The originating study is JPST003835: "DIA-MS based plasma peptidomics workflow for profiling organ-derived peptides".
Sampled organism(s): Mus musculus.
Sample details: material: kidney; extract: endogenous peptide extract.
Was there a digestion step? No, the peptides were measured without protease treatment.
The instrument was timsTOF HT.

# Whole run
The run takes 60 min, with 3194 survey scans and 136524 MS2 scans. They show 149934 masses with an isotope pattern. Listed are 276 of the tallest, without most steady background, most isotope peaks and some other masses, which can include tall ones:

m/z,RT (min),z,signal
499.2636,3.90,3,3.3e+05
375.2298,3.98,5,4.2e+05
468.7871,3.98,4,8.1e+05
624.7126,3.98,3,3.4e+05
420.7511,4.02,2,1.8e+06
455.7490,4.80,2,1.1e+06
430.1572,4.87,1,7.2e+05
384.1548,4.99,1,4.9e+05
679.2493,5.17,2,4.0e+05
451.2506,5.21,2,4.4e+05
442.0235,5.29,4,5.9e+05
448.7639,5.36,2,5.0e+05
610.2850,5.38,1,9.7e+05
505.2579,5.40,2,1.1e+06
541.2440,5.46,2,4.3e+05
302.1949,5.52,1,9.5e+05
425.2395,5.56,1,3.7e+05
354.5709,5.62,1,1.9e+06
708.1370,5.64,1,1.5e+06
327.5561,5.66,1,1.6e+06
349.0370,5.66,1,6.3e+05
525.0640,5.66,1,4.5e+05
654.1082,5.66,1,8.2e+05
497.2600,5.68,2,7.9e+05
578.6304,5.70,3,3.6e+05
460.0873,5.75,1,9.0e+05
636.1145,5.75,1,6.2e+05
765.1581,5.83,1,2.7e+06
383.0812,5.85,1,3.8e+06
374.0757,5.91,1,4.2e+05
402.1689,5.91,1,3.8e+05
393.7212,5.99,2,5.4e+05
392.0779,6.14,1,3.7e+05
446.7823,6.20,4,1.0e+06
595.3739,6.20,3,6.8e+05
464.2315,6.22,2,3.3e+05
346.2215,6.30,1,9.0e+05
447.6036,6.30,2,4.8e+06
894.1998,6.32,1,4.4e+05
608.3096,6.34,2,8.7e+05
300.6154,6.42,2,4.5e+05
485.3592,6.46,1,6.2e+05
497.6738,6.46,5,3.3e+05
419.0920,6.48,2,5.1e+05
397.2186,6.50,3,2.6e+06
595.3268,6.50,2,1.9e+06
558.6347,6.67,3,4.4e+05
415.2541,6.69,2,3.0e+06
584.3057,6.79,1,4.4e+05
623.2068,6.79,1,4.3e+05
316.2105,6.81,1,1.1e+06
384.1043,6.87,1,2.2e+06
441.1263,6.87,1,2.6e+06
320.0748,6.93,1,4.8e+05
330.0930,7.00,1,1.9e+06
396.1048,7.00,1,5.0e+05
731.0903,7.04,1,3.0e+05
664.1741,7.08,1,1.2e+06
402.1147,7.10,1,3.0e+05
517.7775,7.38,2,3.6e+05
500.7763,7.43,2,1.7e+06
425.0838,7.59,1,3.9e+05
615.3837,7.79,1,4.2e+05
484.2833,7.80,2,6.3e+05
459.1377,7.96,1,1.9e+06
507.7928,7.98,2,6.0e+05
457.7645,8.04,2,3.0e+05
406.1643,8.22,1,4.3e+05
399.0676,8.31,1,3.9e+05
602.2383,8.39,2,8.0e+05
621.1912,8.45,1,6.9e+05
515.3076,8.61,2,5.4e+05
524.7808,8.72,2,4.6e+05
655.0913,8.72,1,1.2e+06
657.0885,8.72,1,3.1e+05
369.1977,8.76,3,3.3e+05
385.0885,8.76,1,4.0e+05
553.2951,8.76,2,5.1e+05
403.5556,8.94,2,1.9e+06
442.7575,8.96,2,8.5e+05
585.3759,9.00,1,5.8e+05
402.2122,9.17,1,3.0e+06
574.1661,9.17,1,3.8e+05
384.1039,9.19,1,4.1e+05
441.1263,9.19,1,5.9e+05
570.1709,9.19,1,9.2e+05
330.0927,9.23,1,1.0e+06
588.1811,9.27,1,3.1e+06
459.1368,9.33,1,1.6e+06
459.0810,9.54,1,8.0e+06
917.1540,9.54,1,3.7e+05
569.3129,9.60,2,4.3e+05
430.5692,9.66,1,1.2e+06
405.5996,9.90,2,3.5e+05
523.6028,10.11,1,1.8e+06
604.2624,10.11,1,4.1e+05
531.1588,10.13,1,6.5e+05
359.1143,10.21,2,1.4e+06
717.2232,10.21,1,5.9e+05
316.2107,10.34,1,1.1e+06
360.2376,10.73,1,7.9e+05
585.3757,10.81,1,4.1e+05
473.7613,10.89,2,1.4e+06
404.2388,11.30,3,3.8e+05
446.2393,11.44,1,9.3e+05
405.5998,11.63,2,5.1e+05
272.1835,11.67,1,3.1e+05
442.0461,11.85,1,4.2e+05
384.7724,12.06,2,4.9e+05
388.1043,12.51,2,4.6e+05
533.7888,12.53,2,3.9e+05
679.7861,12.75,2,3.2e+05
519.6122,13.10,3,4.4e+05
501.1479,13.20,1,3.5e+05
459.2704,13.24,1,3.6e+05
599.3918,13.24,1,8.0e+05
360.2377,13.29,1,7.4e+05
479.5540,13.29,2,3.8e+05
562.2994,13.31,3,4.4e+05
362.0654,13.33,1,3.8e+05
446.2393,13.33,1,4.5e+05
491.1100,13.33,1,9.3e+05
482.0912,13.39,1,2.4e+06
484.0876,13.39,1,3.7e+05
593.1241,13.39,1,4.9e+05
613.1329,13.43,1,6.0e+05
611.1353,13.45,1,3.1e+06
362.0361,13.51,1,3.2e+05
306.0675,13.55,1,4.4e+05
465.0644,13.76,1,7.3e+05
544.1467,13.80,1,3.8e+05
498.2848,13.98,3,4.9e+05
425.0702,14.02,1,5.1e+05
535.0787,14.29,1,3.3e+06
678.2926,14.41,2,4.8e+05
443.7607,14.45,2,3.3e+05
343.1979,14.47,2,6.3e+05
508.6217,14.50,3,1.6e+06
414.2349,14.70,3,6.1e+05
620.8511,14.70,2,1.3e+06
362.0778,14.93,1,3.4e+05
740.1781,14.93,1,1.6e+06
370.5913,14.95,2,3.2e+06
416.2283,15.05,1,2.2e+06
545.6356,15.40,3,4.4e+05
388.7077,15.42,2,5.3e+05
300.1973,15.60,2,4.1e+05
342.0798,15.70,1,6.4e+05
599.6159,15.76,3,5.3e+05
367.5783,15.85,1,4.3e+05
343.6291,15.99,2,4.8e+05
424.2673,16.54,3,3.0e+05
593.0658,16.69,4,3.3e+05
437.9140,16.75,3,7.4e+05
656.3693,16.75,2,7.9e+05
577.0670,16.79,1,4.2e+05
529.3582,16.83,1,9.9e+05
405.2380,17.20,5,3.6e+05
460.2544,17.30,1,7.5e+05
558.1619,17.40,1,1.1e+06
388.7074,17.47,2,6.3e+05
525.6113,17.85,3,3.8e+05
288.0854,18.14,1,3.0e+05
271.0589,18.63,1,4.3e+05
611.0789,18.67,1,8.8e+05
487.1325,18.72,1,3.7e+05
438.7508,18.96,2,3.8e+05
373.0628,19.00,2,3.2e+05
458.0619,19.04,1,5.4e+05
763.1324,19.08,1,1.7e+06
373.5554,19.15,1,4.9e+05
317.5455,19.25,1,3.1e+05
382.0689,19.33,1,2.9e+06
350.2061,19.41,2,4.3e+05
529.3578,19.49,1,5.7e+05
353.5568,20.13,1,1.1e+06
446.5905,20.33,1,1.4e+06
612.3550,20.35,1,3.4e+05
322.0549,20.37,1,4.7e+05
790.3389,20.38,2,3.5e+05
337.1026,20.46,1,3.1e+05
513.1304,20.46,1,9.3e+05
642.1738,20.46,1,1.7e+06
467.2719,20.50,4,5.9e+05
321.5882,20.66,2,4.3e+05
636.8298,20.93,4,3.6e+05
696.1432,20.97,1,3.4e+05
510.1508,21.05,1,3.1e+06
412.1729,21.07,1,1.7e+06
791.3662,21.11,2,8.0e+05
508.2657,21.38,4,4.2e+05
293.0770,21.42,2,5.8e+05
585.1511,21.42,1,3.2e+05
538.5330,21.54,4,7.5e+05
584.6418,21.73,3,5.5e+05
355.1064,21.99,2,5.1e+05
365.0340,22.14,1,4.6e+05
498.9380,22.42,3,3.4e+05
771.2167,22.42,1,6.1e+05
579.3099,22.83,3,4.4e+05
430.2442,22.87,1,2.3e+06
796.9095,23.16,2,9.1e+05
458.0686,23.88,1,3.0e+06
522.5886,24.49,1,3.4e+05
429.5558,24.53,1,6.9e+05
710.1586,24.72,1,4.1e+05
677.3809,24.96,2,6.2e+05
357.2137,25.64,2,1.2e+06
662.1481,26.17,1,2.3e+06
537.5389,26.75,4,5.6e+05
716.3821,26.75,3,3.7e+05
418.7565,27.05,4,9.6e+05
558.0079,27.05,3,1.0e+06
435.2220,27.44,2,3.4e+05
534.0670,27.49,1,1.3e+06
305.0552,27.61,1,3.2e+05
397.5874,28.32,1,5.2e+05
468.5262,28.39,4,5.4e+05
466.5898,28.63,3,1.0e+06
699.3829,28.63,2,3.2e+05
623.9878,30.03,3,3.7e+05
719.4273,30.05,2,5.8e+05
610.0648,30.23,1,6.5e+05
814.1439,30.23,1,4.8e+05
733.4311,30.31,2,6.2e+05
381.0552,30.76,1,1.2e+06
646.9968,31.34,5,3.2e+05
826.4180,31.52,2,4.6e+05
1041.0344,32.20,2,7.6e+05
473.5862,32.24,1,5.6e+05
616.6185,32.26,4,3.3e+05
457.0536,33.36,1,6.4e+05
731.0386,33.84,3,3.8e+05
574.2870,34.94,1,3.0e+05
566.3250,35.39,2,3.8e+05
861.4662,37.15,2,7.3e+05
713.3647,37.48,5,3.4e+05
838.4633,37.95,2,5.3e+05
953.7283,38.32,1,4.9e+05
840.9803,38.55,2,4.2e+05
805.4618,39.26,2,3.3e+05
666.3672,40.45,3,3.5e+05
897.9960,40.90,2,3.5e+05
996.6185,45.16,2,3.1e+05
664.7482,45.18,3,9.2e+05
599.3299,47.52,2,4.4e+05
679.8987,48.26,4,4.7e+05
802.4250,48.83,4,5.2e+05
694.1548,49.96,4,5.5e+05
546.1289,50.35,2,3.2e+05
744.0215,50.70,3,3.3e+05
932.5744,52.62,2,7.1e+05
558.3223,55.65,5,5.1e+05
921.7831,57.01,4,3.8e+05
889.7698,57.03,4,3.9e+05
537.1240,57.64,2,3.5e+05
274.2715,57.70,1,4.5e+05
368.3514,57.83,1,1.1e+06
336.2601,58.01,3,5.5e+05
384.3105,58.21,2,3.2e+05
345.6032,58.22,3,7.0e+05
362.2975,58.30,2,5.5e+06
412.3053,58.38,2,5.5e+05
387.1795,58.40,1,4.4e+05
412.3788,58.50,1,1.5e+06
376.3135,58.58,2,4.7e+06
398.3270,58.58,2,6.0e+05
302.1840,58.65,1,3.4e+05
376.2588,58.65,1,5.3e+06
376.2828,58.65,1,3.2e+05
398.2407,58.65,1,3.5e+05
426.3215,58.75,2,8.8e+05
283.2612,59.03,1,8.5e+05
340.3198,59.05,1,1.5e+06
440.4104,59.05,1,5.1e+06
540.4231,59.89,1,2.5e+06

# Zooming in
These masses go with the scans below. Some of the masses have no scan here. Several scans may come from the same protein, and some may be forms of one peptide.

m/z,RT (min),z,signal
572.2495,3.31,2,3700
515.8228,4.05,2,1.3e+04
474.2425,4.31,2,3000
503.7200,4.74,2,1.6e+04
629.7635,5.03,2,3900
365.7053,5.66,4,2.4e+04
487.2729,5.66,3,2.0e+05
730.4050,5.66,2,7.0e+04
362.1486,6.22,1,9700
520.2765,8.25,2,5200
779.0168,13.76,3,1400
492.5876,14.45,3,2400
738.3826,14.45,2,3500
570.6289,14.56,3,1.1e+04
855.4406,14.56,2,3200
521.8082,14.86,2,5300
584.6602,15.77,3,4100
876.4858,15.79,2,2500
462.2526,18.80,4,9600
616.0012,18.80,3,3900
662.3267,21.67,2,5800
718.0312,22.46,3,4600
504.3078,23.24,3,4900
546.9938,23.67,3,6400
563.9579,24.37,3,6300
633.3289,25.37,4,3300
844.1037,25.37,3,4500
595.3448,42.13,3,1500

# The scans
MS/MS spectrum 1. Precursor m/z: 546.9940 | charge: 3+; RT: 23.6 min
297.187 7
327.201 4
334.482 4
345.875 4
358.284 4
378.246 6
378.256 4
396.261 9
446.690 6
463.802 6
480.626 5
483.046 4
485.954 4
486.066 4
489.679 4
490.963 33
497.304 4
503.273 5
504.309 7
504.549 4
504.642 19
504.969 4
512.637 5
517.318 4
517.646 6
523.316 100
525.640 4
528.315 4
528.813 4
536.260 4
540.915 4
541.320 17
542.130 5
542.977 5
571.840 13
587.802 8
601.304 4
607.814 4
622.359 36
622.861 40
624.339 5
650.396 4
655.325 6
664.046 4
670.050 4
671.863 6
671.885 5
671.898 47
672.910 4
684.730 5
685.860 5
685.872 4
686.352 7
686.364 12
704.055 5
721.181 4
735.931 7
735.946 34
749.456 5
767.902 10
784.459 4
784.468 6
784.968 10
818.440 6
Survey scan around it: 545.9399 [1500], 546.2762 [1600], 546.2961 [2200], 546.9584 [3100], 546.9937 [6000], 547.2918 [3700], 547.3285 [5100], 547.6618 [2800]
Peak identities:
- 463.802: y7 2+
- 528.315: y8 2+
- 571.840: y9 2+
- 622.359: y10 2+
- 671.898: y11 2+
- 735.946: y12 2+
- 490.963: y12 3+
- 784.468: y13 2+
- 523.316: y13 3+
- 297.187: b3
- 396.261: b4
- 497.304: b5
- 378.246: b4-H2O
- 541.320: p-NH3 3+
- 528.813: y8 2+ 13C
- 622.861: y10 2+ 13C
- 784.968: y13 2+ 13C
Candidate: APKVTSELLRQLRQ
Conf.: 99%

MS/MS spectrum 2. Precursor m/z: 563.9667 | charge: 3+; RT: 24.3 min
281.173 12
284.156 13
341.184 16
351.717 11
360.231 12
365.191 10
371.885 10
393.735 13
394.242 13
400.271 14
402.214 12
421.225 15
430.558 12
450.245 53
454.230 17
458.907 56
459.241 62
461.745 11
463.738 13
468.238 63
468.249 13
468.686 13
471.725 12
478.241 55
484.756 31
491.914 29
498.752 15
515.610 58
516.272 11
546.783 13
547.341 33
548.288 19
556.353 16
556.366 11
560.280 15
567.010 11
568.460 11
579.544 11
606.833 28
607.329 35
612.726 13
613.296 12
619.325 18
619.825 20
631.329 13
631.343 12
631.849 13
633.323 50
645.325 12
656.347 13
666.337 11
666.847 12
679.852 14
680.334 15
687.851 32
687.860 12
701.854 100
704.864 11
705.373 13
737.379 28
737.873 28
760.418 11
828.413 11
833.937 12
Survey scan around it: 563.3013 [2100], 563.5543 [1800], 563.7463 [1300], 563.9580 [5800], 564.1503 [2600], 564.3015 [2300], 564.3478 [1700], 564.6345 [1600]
Peak identities:
- 606.833: y12 2+
- 760.418: y15 2+
- 284.156: b3
- 341.184: b4
- 478.241: b5
- 633.323: b13 2+
- 701.854: b14 2+
- 737.379: b15 2+
- 666.847: y13-NH3 2+
- 450.245: a5
- 607.329: y12 2+ 13C
Candidate: [+42.0106]-AGLGHPSAFGRATHAVV
Conf.: 90%

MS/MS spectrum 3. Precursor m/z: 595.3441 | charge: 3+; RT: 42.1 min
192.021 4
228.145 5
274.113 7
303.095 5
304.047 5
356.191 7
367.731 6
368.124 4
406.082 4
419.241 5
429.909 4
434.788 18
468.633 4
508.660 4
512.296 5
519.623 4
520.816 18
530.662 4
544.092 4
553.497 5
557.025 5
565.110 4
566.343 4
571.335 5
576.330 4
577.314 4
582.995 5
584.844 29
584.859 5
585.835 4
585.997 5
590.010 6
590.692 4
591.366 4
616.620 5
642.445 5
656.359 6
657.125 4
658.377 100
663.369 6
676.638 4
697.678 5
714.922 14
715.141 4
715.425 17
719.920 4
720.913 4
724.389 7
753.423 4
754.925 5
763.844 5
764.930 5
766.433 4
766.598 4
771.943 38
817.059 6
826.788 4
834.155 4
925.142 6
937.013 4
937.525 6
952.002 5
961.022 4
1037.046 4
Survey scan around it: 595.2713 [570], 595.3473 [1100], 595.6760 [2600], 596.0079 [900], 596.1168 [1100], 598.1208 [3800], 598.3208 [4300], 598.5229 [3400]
Peak identities:
- 434.788: y7 2+
- 520.816: y9 2+
- 584.844: y10 2+
- 658.377: y11 2+
- 714.922: y12 2+
- 771.943: y13 2+
- 356.191: b4
- 754.925: b14 2+
- 512.296: y4-NH3
- 576.330: y10-NH3 2+
- 715.425: y12 2+ 13C
Candidate: AGLNLFQGDILLPRTR
Conf.: 90%

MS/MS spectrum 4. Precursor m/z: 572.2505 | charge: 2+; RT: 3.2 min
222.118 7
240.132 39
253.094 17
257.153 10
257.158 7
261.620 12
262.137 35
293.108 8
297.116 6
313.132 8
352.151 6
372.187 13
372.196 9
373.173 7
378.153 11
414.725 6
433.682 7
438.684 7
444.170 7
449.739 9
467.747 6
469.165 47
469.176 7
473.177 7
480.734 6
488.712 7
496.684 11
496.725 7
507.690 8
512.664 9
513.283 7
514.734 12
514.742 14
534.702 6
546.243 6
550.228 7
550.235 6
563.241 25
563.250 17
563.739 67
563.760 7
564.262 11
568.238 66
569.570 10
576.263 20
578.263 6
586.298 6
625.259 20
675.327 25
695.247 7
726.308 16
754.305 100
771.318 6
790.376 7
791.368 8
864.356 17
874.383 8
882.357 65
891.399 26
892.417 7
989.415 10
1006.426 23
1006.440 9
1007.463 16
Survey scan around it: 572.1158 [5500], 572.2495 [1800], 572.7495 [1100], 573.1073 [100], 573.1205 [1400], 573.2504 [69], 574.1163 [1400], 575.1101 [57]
Peak identities:
- 262.137: y2
- 576.263: y5
- 675.327: y6
- 891.399: y8
- 1006.426: y9
- 253.094: b2
- 469.165: b4
- 568.238: b5
- 625.259: b6
- 313.132: b6 2+
- 754.305: b7
- 882.357: b8
- 372.187: y3-H2O
- 373.173: y3-NH3
- 874.383: y8-NH3
- 989.415: y9-NH3
- 550.228: b5-H2O
- 864.356: b8-H2O
- 496.725: b9-H2O 2+
- 726.308: a7
- 563.241: p-H2O 2+
- 563.739: p-NH3 2+
- 257.158: internal QK
Candidate: HDTDVGEQKD
Conf.: 99%

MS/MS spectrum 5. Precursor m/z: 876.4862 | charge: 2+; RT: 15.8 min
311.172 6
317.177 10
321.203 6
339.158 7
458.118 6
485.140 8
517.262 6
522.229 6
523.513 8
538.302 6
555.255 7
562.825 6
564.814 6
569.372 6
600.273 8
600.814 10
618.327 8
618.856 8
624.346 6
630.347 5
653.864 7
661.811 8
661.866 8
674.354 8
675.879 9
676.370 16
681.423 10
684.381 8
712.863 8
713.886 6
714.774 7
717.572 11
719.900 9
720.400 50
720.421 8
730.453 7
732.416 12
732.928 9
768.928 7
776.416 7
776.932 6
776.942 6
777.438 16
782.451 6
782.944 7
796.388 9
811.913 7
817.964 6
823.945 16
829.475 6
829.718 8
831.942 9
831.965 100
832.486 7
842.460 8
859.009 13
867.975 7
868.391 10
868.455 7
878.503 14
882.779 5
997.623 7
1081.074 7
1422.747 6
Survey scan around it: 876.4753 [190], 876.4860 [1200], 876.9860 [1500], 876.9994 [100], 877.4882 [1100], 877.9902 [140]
Peak identities:
- 517.262: y5
- 630.347: y6
- 829.475: y8
- 720.400: y13 2+
- 776.942: y14 2+
- 538.302: b5
- 831.965: b15 2+
- 1422.747: y13-NH3
- 867.975: p-NH3 2+
Candidate: AQLPQEQKAKIAEQVA
Conf.: 99%

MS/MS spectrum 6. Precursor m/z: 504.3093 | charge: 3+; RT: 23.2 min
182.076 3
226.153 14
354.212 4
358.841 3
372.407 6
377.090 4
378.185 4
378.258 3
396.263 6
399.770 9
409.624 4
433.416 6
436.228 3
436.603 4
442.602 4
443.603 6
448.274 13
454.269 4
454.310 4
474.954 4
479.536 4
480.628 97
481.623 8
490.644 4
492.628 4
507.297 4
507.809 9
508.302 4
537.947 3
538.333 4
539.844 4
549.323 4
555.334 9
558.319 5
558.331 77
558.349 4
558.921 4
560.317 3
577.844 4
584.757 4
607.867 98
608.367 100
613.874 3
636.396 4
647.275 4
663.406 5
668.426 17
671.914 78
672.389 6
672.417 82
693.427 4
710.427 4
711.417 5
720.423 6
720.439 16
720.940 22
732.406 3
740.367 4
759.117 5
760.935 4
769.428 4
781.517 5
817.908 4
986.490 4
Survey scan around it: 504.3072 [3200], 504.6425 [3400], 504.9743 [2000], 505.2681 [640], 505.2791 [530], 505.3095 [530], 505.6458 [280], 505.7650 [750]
Relative to scan 1, the neutral mass is about 128.05 Da lighter. Shared peaks include that scan's b4. Moved by the same mass, divided by the ion's charge: that scan's y7 2+ to 399.770 (y6 2+ here), y9 2+ to 507.809 (y8 2+ here), y10 2+ to 558.331 (y9 2+ here), y11 2+ to 607.867 (y10 2+ here), y12 2+ to 671.914 (y11 2+ here).
Peak identities:
- 399.770: y6 2+
- 507.809: y8 2+
- 558.331: y9 2+
- 607.867: y10 2+
- 671.914: y11 2+
- 720.439: y12 2+
- 480.628: y12 3+
- 396.263: b4
- 555.334: y4-NH3
- 668.426: y5-NH3
- 549.323: y9-H2O 2+
- 663.406: y11-NH3 2+
- 608.367: y10 2+ 13C
- 672.417: y11 2+ 13C
- 720.940: y12 2+ 13C
Candidate: APKVTSELLRQLR
Conf.: 99%

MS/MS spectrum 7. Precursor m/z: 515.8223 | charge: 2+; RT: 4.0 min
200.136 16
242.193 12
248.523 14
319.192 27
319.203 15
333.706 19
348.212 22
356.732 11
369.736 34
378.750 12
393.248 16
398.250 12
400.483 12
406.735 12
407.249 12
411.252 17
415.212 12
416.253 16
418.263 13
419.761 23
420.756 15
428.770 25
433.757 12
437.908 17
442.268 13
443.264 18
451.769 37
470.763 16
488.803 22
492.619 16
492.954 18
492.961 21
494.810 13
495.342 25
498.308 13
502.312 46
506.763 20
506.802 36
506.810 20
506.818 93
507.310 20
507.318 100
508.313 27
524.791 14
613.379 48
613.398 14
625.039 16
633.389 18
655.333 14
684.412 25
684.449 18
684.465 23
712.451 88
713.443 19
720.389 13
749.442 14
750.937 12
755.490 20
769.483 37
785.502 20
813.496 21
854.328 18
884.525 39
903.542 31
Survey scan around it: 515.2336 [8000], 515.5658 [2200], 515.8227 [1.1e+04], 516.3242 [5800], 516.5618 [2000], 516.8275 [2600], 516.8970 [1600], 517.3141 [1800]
Peak identities:
- 319.203: y3
- 418.263: y4
- 633.389: y6
- 398.250: b3
- 613.379: b5
- 712.451: b6
- 356.732: b6 2+
- 813.496: b7
- 407.249: b7 2+
- 884.525: b8
- 428.770: y8-H2O 2+
- 348.212: b6-NH3 2+
- 433.757: b8-H2O 2+
- 684.449: a6
- 785.502: a7
- 506.818: p-H2O 2+
- 507.310: p-NH3 2+
- 416.253: internal SKVT
- 443.264: internal QSKV
- 507.318: p-H2O 2+ 13C
Candidate: RLQSKVTAK
Conf.: 98%

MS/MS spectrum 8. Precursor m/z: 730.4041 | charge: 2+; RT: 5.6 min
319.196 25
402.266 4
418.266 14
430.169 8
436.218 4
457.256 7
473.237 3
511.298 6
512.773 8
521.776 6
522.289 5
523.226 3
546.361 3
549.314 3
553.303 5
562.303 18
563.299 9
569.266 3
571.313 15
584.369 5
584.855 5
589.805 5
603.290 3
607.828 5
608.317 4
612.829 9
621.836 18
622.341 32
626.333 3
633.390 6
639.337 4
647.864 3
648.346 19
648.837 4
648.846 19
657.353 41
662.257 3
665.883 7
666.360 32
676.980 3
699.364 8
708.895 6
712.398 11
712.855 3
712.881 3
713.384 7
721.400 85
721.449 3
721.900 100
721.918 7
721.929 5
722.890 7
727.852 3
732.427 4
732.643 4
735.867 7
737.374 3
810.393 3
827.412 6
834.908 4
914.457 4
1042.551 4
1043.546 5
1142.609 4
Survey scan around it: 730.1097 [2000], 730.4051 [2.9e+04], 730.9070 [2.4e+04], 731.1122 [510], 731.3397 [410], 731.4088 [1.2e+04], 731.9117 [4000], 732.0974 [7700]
Relative to scan 7, this peptide measures about 429.16 Da heavier. The peaks in common include that scan's y3, y4 and y6. Moved by the same mass, divided by the ion's charge: scan 7's b3 to 827.412 (b6 here), b5 to 1042.551 (b8 here), b6 2+ to 571.313 (b9 2+ here), b7 2+ to 621.836 (b10 2+ here).
Peak identities:
- 319.196: y3
- 418.266: y4
- 546.361: y5
- 633.390: y6
- 665.883: y11 2+
- 430.169: b3
- 699.364: b5
- 827.412: b6
- 914.457: b7
- 1042.551: b8
- 521.776: b8 2+
- 571.313: b9 2+
- 621.836: b10 2+
- 657.353: b11 2+
- 810.393: b6-NH3
- 512.773: b8-H2O 2+
- 562.303: b9-H2O 2+
- 612.829: b10-H2O 2+
- 648.346: b11-H2O 2+
- 648.837: b11-NH3 2+
- 721.400: p-H2O 2+
- 721.900: p-NH3 2+
- 648.846: b11-H2O 2+ 13C
- 1043.546: b8 13C
Candidate: EYHRLQSKVTAK
Conf.: 99%

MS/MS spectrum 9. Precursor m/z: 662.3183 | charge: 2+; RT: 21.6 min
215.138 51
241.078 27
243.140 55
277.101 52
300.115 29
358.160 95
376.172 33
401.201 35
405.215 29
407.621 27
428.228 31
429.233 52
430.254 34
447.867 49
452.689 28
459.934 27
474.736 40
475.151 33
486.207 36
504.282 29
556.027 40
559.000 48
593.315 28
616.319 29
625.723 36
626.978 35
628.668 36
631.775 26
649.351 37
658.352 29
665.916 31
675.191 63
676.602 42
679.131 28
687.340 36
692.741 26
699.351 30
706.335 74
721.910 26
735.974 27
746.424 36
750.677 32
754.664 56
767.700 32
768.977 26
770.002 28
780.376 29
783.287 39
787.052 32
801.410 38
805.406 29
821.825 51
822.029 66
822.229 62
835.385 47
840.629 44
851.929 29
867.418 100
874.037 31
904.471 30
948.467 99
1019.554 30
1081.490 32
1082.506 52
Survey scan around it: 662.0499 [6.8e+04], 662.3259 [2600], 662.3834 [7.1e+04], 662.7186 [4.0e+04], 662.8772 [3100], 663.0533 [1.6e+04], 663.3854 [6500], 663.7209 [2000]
Peak identities:
- 277.101: y2
- 376.172: y3
- 780.376: y6
- 867.418: y7
- 1081.490: y9
- 358.160: b3
- 801.410: b7
- 401.201: b7 2+
- 948.467: b8
- 474.736: b8 2+
- 215.138: a2
- 405.215: internal KEF
- 504.282: internal KEFV
Candidate: IEDVSKEFVEE
Conf.: 99%

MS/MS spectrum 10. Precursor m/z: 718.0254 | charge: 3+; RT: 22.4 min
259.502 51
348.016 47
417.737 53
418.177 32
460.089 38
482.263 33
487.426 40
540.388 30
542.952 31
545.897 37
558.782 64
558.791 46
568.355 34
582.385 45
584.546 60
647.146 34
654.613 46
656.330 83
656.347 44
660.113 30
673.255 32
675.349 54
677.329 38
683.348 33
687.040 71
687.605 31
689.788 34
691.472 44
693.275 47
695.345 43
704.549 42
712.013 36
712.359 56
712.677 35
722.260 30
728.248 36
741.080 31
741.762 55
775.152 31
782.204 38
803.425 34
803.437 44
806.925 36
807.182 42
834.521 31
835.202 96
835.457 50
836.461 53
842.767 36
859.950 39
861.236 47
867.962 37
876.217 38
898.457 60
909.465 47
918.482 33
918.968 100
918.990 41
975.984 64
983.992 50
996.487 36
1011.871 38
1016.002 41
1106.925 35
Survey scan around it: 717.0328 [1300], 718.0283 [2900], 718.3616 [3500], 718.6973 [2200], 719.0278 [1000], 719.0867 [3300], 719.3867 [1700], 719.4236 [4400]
Peak identities:
- 803.425: y13 2+
- 867.962: y14 2+
- 918.482: y15 2+
- 983.992: y16 2+
- 656.330: y16 3+
- 418.177: b4
- 909.465: y15-H2O 2+
- 673.255: b7-H2O
- 712.013: p-H2O 3+
- 712.359: p-NH3 3+
- 918.990: y15 2+ 13C
Candidate: NAMTESGVMLREPRRIYE
Conf.: 60%

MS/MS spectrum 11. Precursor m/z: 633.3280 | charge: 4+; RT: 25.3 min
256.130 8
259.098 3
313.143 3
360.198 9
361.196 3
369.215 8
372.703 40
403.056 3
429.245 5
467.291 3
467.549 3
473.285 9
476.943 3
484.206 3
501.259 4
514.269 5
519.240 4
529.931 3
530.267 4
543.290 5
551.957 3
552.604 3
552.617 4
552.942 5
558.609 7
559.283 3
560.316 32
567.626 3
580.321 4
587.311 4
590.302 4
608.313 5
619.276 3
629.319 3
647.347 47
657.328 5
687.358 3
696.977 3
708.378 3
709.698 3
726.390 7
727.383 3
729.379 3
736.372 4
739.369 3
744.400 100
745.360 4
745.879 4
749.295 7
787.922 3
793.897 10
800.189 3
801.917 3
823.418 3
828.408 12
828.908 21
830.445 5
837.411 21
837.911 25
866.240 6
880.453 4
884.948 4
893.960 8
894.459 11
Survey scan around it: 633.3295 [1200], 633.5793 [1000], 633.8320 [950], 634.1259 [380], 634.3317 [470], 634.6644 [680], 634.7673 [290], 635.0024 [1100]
Peak identities:
- 360.198: y3
- 473.285: y4
- 560.316: y5
- 647.347: y6
- 744.400: y7
- 372.703: y7 2+
- 429.245: y8 2+
- 823.418: y15 2+
- 587.311: y22 4+
- 256.130: b3
- 369.215: b4
- 608.313: b12 2+
- 729.379: b14 2+
- 793.897: b15 2+
- 837.411: b16 2+
- 558.609: b16 3+
- 893.960: b17 2+
- 543.290: y5-NH3
- 726.390: y7-H2O
- 727.383: y7-NH3
- 828.408: b16-H2O 2+
- 828.908: b16-NH3 2+
- 884.948: b17-H2O 2+
- 837.911: b16 2+ 13C
- 894.459: b17 2+ 13C
Candidate: SPALGESSRKAMLEESLPSSLGQR
Conf.: 99%

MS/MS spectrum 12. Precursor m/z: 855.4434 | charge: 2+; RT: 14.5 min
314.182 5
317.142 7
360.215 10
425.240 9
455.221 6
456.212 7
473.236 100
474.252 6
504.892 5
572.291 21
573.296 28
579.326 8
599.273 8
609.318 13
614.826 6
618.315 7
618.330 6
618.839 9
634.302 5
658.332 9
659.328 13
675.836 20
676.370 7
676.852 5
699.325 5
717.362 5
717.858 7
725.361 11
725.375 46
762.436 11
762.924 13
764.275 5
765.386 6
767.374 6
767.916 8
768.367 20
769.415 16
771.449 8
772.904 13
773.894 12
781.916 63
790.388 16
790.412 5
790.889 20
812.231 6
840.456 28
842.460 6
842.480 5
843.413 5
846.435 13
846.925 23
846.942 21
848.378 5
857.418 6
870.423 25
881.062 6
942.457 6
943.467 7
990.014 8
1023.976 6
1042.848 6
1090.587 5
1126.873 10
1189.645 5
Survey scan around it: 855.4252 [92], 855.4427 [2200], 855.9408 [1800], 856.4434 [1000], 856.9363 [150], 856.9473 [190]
Peak identities:
- 360.215: y3
- 572.291: y5
- 659.328: y6
- 870.423: y8
- 473.236: b4
- 769.415: b7
- 840.456: b8
- 618.330: b12 2+
- 675.836: b13 2+
- 725.375: b14 2+
- 781.916: b15 2+
- 455.221: b4-H2O
- 456.212: b4-NH3
- 609.318: b12-H2O 2+
- 772.904: b15-H2O 2+
- 846.435: p-H2O 2+
- 846.925: p-NH3 2+
- 425.240: internal PDVL
- 579.326: internal PAKAPN
- 846.942: p-H2O 2+ 13C
Candidate: KTQDPAKAPNSPDVLE
Conf.: 99%

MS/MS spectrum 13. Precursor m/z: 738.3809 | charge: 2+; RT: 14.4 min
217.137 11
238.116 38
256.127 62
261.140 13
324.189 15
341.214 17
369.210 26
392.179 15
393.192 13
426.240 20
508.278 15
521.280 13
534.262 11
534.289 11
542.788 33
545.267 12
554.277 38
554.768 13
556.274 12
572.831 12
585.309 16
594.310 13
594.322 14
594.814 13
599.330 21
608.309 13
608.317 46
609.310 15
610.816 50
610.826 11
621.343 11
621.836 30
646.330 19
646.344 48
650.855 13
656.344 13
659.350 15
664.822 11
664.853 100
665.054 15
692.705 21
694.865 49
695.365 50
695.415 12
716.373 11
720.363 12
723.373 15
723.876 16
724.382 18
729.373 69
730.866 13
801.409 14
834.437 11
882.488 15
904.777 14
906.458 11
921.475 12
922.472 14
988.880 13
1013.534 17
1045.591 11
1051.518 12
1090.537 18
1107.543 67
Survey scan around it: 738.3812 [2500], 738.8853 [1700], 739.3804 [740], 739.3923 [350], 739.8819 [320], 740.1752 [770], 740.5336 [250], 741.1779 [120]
Relative to scan 11, this peptide measures about 1054.54 Da lighter. The peaks in common include scan 11's b3, b4 and b12 2+.
Peak identities:
- 261.140: y2
- 392.179: y3
- 834.437: y7
- 921.475: y8
- 1107.543: y10
- 554.277: y10 2+
- 610.816: y11 2+
- 646.344: y12 2+
- 694.865: y13 2+
- 256.127: b3
- 369.210: b4
- 426.240: b5
- 1013.534: b10
- 542.788: b11 2+
- 608.309: b12 2+
- 664.853: b13 2+
- 1090.537: y10-NH3
- 545.267: y10-H2O 2+
- 238.116: b3-H2O
- 656.344: b13-NH3 2+
- 341.214: a4
- 729.373: p-H2O 2+
- 695.365: y13 2+ 13C
- 922.472: y8 13C
Candidate: SPALGESSRKAMLE
Conf.: 99%

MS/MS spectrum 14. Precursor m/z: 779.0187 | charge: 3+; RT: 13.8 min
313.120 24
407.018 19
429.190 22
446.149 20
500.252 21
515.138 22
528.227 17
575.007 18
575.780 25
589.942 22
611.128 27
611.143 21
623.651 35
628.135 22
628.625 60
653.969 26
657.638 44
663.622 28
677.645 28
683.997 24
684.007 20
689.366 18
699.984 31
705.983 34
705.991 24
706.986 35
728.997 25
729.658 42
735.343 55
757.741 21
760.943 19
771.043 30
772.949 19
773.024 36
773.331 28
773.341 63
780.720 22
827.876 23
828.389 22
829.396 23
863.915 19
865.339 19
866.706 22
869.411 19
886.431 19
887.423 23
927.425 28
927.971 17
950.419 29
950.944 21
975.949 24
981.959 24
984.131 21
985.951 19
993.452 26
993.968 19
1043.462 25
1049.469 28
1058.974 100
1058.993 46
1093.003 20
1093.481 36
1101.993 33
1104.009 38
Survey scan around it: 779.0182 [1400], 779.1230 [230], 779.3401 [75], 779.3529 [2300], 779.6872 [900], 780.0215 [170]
Peak identities:
- 886.431: y19 2+
- 429.190: b6 2+
- 827.876: b16 2+
- 993.968: b20 2+
- 1101.993: b22 2+
- 993.452: b8-H2O
- 1049.469: b21-H2O 2+
- 1093.003: b22-H2O 2+
- 1093.481: b22-NH3 2+
- 773.024: p-H2O 3+
- 773.341: p-NH3 3+
Candidate: [+42.0106]-MDFQHRPGGKTGSGGVASSSESN
Conf.: 60%

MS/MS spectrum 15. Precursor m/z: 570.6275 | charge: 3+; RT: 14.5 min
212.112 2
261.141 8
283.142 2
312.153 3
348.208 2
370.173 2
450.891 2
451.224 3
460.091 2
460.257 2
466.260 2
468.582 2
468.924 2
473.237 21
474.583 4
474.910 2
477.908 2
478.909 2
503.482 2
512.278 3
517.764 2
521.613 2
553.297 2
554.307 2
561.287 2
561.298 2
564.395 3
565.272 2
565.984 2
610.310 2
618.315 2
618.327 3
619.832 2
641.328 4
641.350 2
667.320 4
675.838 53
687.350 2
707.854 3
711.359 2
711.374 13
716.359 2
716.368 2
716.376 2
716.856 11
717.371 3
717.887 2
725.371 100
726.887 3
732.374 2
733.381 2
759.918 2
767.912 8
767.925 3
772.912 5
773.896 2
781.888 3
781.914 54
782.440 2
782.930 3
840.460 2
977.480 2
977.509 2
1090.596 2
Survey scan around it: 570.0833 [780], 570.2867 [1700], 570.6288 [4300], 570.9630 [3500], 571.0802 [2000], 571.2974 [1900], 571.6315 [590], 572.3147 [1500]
The same neutral mass as scan 12, in a different charge state and at about the same time. Recurring here: that scan's b4, b8, b12 2+, b13 2+, b14 2+ and b15 2+.
Peak identities:
- 473.237: b4
- 641.328: b6
- 840.460: b8
- 618.327: b12 2+
- 675.838: b13 2+
- 725.371: b14 2+
- 781.914: b15 2+
- 460.257: b9-H2O 2+
- 517.764: b10-NH3 2+
- 561.287: b11-NH3 2+
- 667.320: b13-NH3 2+
- 716.368: b14-H2O 2+
- 716.856: b14-NH3 2+
- 772.912: b15-H2O 2+
- 283.142: internal APN
- 370.173: internal APNS
Candidate: KTQDPAKAPNSPDVLE
Conf.: 90%

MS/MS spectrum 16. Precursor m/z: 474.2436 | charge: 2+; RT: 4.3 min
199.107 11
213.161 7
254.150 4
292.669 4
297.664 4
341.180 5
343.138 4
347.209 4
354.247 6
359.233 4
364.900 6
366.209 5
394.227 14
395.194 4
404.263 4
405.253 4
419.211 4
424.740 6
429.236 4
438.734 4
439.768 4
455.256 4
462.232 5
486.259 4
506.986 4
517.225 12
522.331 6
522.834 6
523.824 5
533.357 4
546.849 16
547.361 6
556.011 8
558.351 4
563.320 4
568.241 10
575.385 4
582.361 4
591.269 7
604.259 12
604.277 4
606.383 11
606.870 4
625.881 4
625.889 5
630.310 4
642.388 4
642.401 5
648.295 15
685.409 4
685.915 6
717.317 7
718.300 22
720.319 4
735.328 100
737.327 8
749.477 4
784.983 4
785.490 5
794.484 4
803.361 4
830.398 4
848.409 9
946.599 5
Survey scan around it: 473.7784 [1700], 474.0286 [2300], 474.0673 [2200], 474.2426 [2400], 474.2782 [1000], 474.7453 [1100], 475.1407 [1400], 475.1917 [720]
Peak identities:
- 591.269: y8
- 735.328: y10
- 213.161: b2
- 717.317: y10-H2O
Candidate: LVGSSAGGATAG
Conf.: 45%

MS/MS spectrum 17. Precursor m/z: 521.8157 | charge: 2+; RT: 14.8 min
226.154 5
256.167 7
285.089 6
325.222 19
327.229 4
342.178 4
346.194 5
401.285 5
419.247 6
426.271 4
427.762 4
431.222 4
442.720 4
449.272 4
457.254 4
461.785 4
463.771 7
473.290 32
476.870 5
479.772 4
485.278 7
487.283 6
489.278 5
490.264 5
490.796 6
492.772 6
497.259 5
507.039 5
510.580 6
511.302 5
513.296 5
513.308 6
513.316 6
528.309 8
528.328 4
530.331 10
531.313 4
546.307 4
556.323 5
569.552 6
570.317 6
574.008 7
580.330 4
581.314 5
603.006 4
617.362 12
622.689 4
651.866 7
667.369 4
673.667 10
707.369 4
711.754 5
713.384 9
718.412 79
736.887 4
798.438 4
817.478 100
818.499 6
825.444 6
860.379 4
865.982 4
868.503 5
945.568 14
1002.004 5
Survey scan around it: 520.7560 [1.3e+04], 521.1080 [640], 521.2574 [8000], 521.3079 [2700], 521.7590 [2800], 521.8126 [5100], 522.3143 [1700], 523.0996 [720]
Peak identities:
- 401.285: y3
- 530.331: y4
- 617.362: y5
- 718.412: y6
- 817.478: y7
- 945.568: y8
- 473.290: y8 2+
- 226.154: b2
- 325.222: b3
- 426.271: b4
- 513.308: b5
- 868.503: b8
Candidate: PKVTSELLR
Conf.: 99%

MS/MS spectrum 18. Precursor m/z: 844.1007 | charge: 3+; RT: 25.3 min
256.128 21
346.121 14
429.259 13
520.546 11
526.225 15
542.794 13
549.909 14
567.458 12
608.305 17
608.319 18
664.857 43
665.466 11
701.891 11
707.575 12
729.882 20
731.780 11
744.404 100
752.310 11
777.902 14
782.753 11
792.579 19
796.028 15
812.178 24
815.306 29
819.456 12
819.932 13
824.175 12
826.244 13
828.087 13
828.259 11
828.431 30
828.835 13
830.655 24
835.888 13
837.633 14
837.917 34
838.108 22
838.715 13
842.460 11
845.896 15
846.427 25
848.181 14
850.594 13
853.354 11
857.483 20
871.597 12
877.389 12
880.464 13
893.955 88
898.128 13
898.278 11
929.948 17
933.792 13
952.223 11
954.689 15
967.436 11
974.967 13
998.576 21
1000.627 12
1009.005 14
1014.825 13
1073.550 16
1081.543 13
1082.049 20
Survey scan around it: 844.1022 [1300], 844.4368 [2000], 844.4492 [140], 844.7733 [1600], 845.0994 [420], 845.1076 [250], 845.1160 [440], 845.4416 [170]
Same neutral mass as scan 11, in a different charge state and at about the same time. Shared peaks include scan 11's b3, b12 2+, b17 2+ and y7.
Peak identities:
- 744.404: y7
- 857.483: y8
- 1073.550: y10
- 1081.543: y20 2+
- 256.128: b3
- 542.794: b11 2+
- 608.305: b12 2+
- 664.857: b13 2+
- 893.955: b17 2+
- 838.108: p-H2O 3+
- 346.121: internal EES
- 1082.049: y20 2+ 13C
Candidate: SPALGESSRKAMLEESLPSSLGQR
Conf.: 90%

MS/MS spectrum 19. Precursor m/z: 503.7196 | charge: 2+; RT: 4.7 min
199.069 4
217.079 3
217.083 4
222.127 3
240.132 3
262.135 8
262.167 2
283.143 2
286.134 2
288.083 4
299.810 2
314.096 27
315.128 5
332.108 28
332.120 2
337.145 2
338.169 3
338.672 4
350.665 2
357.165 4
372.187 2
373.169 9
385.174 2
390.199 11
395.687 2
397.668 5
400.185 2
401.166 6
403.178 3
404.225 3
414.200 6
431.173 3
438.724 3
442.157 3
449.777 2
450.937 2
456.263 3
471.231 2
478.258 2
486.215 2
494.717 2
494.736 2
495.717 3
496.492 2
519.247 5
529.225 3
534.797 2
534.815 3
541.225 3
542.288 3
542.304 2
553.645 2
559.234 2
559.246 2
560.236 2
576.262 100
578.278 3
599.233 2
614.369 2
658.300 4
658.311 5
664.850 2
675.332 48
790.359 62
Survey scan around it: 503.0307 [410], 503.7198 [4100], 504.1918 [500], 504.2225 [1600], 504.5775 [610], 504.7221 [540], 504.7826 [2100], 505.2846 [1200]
Against scan 4, this peptide measures about 137.06 Da lighter. Recurring here: that scan's y2, y5 and y6. Moved by the same mass: scan 4's b4 to 332.108 (b3 here), b5 to 431.173 (b4 here).
Peak identities:
- 262.135: y2
- 390.199: y3
- 519.247: y4
- 576.262: y5
- 675.332: y6
- 338.169: y6 2+
- 790.359: y7
- 395.687: y7 2+
- 217.083: b2
- 332.108: b3
- 431.173: b4
- 372.187: y3-H2O
- 373.169: y3-NH3
- 559.234: y5-NH3
- 658.300: y6-NH3
- 199.069: b2-H2O
- 314.096: b3-H2O
- 599.233: b6-H2O
- 494.717: p-H2O 2+
- 315.128: internal GEQ
- 401.166: internal DVGE
- 414.200: internal VGEQ
Candidate: DTDVGEQKD
Conf.: 99%

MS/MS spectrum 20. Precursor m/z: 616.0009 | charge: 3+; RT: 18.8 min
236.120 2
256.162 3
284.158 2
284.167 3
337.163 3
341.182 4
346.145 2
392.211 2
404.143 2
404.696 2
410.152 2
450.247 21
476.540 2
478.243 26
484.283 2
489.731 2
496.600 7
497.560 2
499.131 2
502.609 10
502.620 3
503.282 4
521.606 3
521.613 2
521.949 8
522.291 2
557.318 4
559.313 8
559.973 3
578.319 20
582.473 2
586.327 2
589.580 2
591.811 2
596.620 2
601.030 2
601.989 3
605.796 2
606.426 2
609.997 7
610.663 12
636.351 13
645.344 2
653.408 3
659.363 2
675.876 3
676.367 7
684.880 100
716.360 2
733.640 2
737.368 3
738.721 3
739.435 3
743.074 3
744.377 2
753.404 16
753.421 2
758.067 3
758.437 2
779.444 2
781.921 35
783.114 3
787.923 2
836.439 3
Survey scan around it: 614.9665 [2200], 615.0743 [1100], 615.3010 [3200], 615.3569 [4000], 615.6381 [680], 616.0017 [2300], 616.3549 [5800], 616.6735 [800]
Relative to scan 2, the neutral mass is about 156.10 Da heavier. Shared peaks include that scan's b3, b4, b5 and b15 2+. Moved by the same mass, divided by the ion's charge: scan 2's y12 2+ to 684.880 (y13 2+ here).
Peak identities:
- 557.318: y10 2+
- 636.351: y12 2+
- 684.880: y13 2+
- 753.404: y14 2+
- 781.921: y15 2+
- 521.613: y15 3+
- 559.313: y16 3+
- 578.319: y17 3+
- 284.158: b3
- 341.182: b4
- 478.243: b5
- 737.368: b15 2+
- 836.439: b17 2+
- 675.876: y13-H2O 2+
- 676.367: y13-NH3 2+
- 256.162: a3
- 450.247: a5
- 609.997: p-H2O 3+
Candidate: [+42.0106]-AGLGHPSAFGRATHAVVR
Conf.: 90%

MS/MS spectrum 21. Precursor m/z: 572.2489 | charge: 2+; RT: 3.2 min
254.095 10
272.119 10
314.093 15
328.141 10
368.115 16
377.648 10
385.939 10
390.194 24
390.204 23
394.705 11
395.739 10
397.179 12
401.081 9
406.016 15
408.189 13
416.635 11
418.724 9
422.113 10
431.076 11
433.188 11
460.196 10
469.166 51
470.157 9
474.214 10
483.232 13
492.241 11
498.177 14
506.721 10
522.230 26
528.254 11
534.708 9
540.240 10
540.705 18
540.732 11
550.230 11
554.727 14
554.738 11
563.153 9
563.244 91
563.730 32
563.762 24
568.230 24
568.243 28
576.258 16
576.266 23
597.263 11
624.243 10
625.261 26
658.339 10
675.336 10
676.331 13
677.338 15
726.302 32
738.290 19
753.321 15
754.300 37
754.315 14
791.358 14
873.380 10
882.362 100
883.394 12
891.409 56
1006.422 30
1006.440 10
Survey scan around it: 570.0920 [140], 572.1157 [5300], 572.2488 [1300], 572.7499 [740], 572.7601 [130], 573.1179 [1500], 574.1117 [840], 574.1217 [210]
Same precursor as scan 4 and at about the same time. The peaks in common include that scan's b5, b6, b7, b8, y5, y6, y8 and y9.
Peak identities:
- 390.194: y3
- 576.266: y5
- 675.336: y6
- 891.409: y8
- 1006.440: y9
- 469.166: b4
- 568.230: b5
- 625.261: b6
- 754.300: b7
- 377.648: b7 2+
- 882.362: b8
- 873.380: y8-H2O
- 550.230: b5-H2O
- 540.240: a5
- 597.263: a6
- 563.244: p-H2O 2+
- 563.730: p-NH3 2+
Candidate: HDTDVGEQKD
Conf.: 99%

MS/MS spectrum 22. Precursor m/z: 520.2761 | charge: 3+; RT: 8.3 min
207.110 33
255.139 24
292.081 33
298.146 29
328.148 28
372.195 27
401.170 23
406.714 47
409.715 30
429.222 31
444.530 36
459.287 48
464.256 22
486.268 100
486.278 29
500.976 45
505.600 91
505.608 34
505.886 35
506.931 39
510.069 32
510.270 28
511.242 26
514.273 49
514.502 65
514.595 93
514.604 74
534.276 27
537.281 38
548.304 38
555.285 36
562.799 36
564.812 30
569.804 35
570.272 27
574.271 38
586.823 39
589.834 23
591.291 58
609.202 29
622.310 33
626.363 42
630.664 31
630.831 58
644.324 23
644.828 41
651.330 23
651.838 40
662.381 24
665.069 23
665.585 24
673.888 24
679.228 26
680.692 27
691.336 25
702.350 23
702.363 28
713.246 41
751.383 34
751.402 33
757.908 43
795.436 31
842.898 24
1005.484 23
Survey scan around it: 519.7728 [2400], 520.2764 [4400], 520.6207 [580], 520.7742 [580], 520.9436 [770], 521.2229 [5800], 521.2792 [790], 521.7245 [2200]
Peak identities:
- 591.291: y5
- 409.715: y7 2+
- 537.281: y10 2+
- 586.823: y11 2+
- 651.330: y12 2+
- 486.268: b4
- 406.714: b8 2+
- 644.324: b12 2+
- 574.271: y5-NH3
- 569.804: b11-H2O 2+
- 514.273: p-H2O 3+
- 514.604: p-NH3 3+
Candidate: RTEVPASARSTMPR
Conf.: 99%

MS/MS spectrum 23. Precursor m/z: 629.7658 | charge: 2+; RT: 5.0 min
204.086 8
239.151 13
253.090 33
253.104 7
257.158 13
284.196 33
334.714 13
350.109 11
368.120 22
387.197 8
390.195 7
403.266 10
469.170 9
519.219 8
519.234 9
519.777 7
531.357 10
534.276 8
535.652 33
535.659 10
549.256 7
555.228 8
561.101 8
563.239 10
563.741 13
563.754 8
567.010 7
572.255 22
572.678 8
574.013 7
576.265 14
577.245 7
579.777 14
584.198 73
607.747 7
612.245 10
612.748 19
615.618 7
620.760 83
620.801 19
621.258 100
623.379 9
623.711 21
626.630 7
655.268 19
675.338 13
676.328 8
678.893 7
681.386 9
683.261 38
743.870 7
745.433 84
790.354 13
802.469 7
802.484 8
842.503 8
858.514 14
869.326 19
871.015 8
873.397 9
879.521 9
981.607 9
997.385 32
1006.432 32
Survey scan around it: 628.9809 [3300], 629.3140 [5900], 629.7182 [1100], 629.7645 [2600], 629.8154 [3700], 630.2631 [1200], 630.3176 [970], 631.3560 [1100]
Against scan 4, this peptide measures about 115.03 Da heavier. Shared peaks include scan 4's y5, y6 and y9. Moved by the same mass: that scan's b2 to 368.120 (b3 here), b4 to 584.198 (b5 here), b5 to 683.261 (b6 here), b7 to 869.326 (b8 here), b8 to 997.385 (b9 here).
Peak identities:
- 390.195: y3
- 519.234: y4
- 576.265: y5
- 675.338: y6
- 790.354: y7
- 1006.432: y9
- 572.255: y10 2+
- 253.090: b2
- 368.120: b3
- 469.170: b4
- 584.198: b5
- 683.261: b6
- 869.326: b8
- 997.385: b9
- 563.239: b10 2+
- 873.397: y8-H2O
- 563.741: y10-NH3 2+
- 350.109: b3-H2O
- 655.268: a6
- 620.760: p-H2O 2+
- 621.258: p-NH3 2+
- 257.158: internal QK
Candidate: DHDTDVGEQKD
Conf.: 99%

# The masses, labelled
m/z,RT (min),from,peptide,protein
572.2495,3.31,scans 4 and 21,HDTDVGEQKD,Mep1a
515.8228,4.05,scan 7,RLQSKVTAK,Ass1
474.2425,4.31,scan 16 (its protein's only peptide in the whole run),LVGSSAGGATAG (only a guess),"Xrcc1, if the peptide is right (rests on one peptide)"
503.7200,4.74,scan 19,DTDVGEQKD,Mep1a
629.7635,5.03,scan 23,DHDTDVGEQKD,Mep1a
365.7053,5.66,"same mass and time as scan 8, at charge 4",EYHRLQSKVTAK,Ass1
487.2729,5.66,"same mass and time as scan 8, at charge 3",EYHRLQSKVTAK,Ass1
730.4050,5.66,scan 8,EYHRLQSKVTAK,Ass1
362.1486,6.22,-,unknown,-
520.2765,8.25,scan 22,RTEVPASARSTMPR,Mep1a
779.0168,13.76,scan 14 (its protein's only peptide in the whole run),[+42.0106]-MDFQHRPGGKTGSGGVASSSESN (uncertain),"Sf3a2, if the peptide is right (rests on one peptide)"
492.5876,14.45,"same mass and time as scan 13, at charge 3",SPALGESSRKAMLE,Mep1a
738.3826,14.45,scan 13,SPALGESSRKAMLE,Mep1a
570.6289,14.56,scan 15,KTQDPAKAPNSPDVLE,Ass1
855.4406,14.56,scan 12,KTQDPAKAPNSPDVLE,Ass1
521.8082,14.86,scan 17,PKVTSELLR,Xpnpep1
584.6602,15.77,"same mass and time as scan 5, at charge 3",AQLPQEQKAKIAEQVA,Ctnna1
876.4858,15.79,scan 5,AQLPQEQKAKIAEQVA,Ctnna1
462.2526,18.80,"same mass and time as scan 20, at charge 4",[+42.0106]-AGLGHPSAFGRATHAVVR,Ddah1
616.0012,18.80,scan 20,[+42.0106]-AGLGHPSAFGRATHAVVR,Ddah1
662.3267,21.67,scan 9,IEDVSKEFVEE,Ass1
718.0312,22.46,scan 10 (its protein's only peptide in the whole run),NAMTESGVMLREPRRIYE (uncertain),"Mrpl18, if the peptide is right (rests on one peptide)"
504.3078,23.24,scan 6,APKVTSELLRQLR,Xpnpep1
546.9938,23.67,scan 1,APKVTSELLRQLRQ,Xpnpep1
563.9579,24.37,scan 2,[+42.0106]-AGLGHPSAFGRATHAVV,Ddah1
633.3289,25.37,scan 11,SPALGESSRKAMLEESLPSSLGQR,Mep1a
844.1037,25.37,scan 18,SPALGESSRKAMLEESLPSSLGQR,Mep1a
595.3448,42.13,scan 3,AGLNLFQGDILLPRTR,Mep1a

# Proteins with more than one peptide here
- Scans 1, 6 and 17: 3 peptides of Xaa-Pro aminopeptidase 1 (Xpnpep1, Q6P1B1). These scans cover residues 2-15 of its 623 residues.
- Scans 2 and 20: 2 peptides of N(G),N(G)-dimethylarginine dimethylaminohydrolase 1 (Ddah1, Q9CWS0). These scans cover residues 2-19 of its 285 residues.
- Scans 3, 4, 11, 13, 18, 19, 21, 22 and 23: 7 peptides of Meprin A subunit alpha (Mep1a, P28825). These scans cover residues 31-41, 49-64, 602-615 and 624-647 of its 747 residues.
- Scans 7, 8, 9, 12 and 15: 4 peptides of Argininosuccinate synthase (Ass1, P16460). These scans cover residues 61-71, 209-224 and 401-412 of its 412 residues.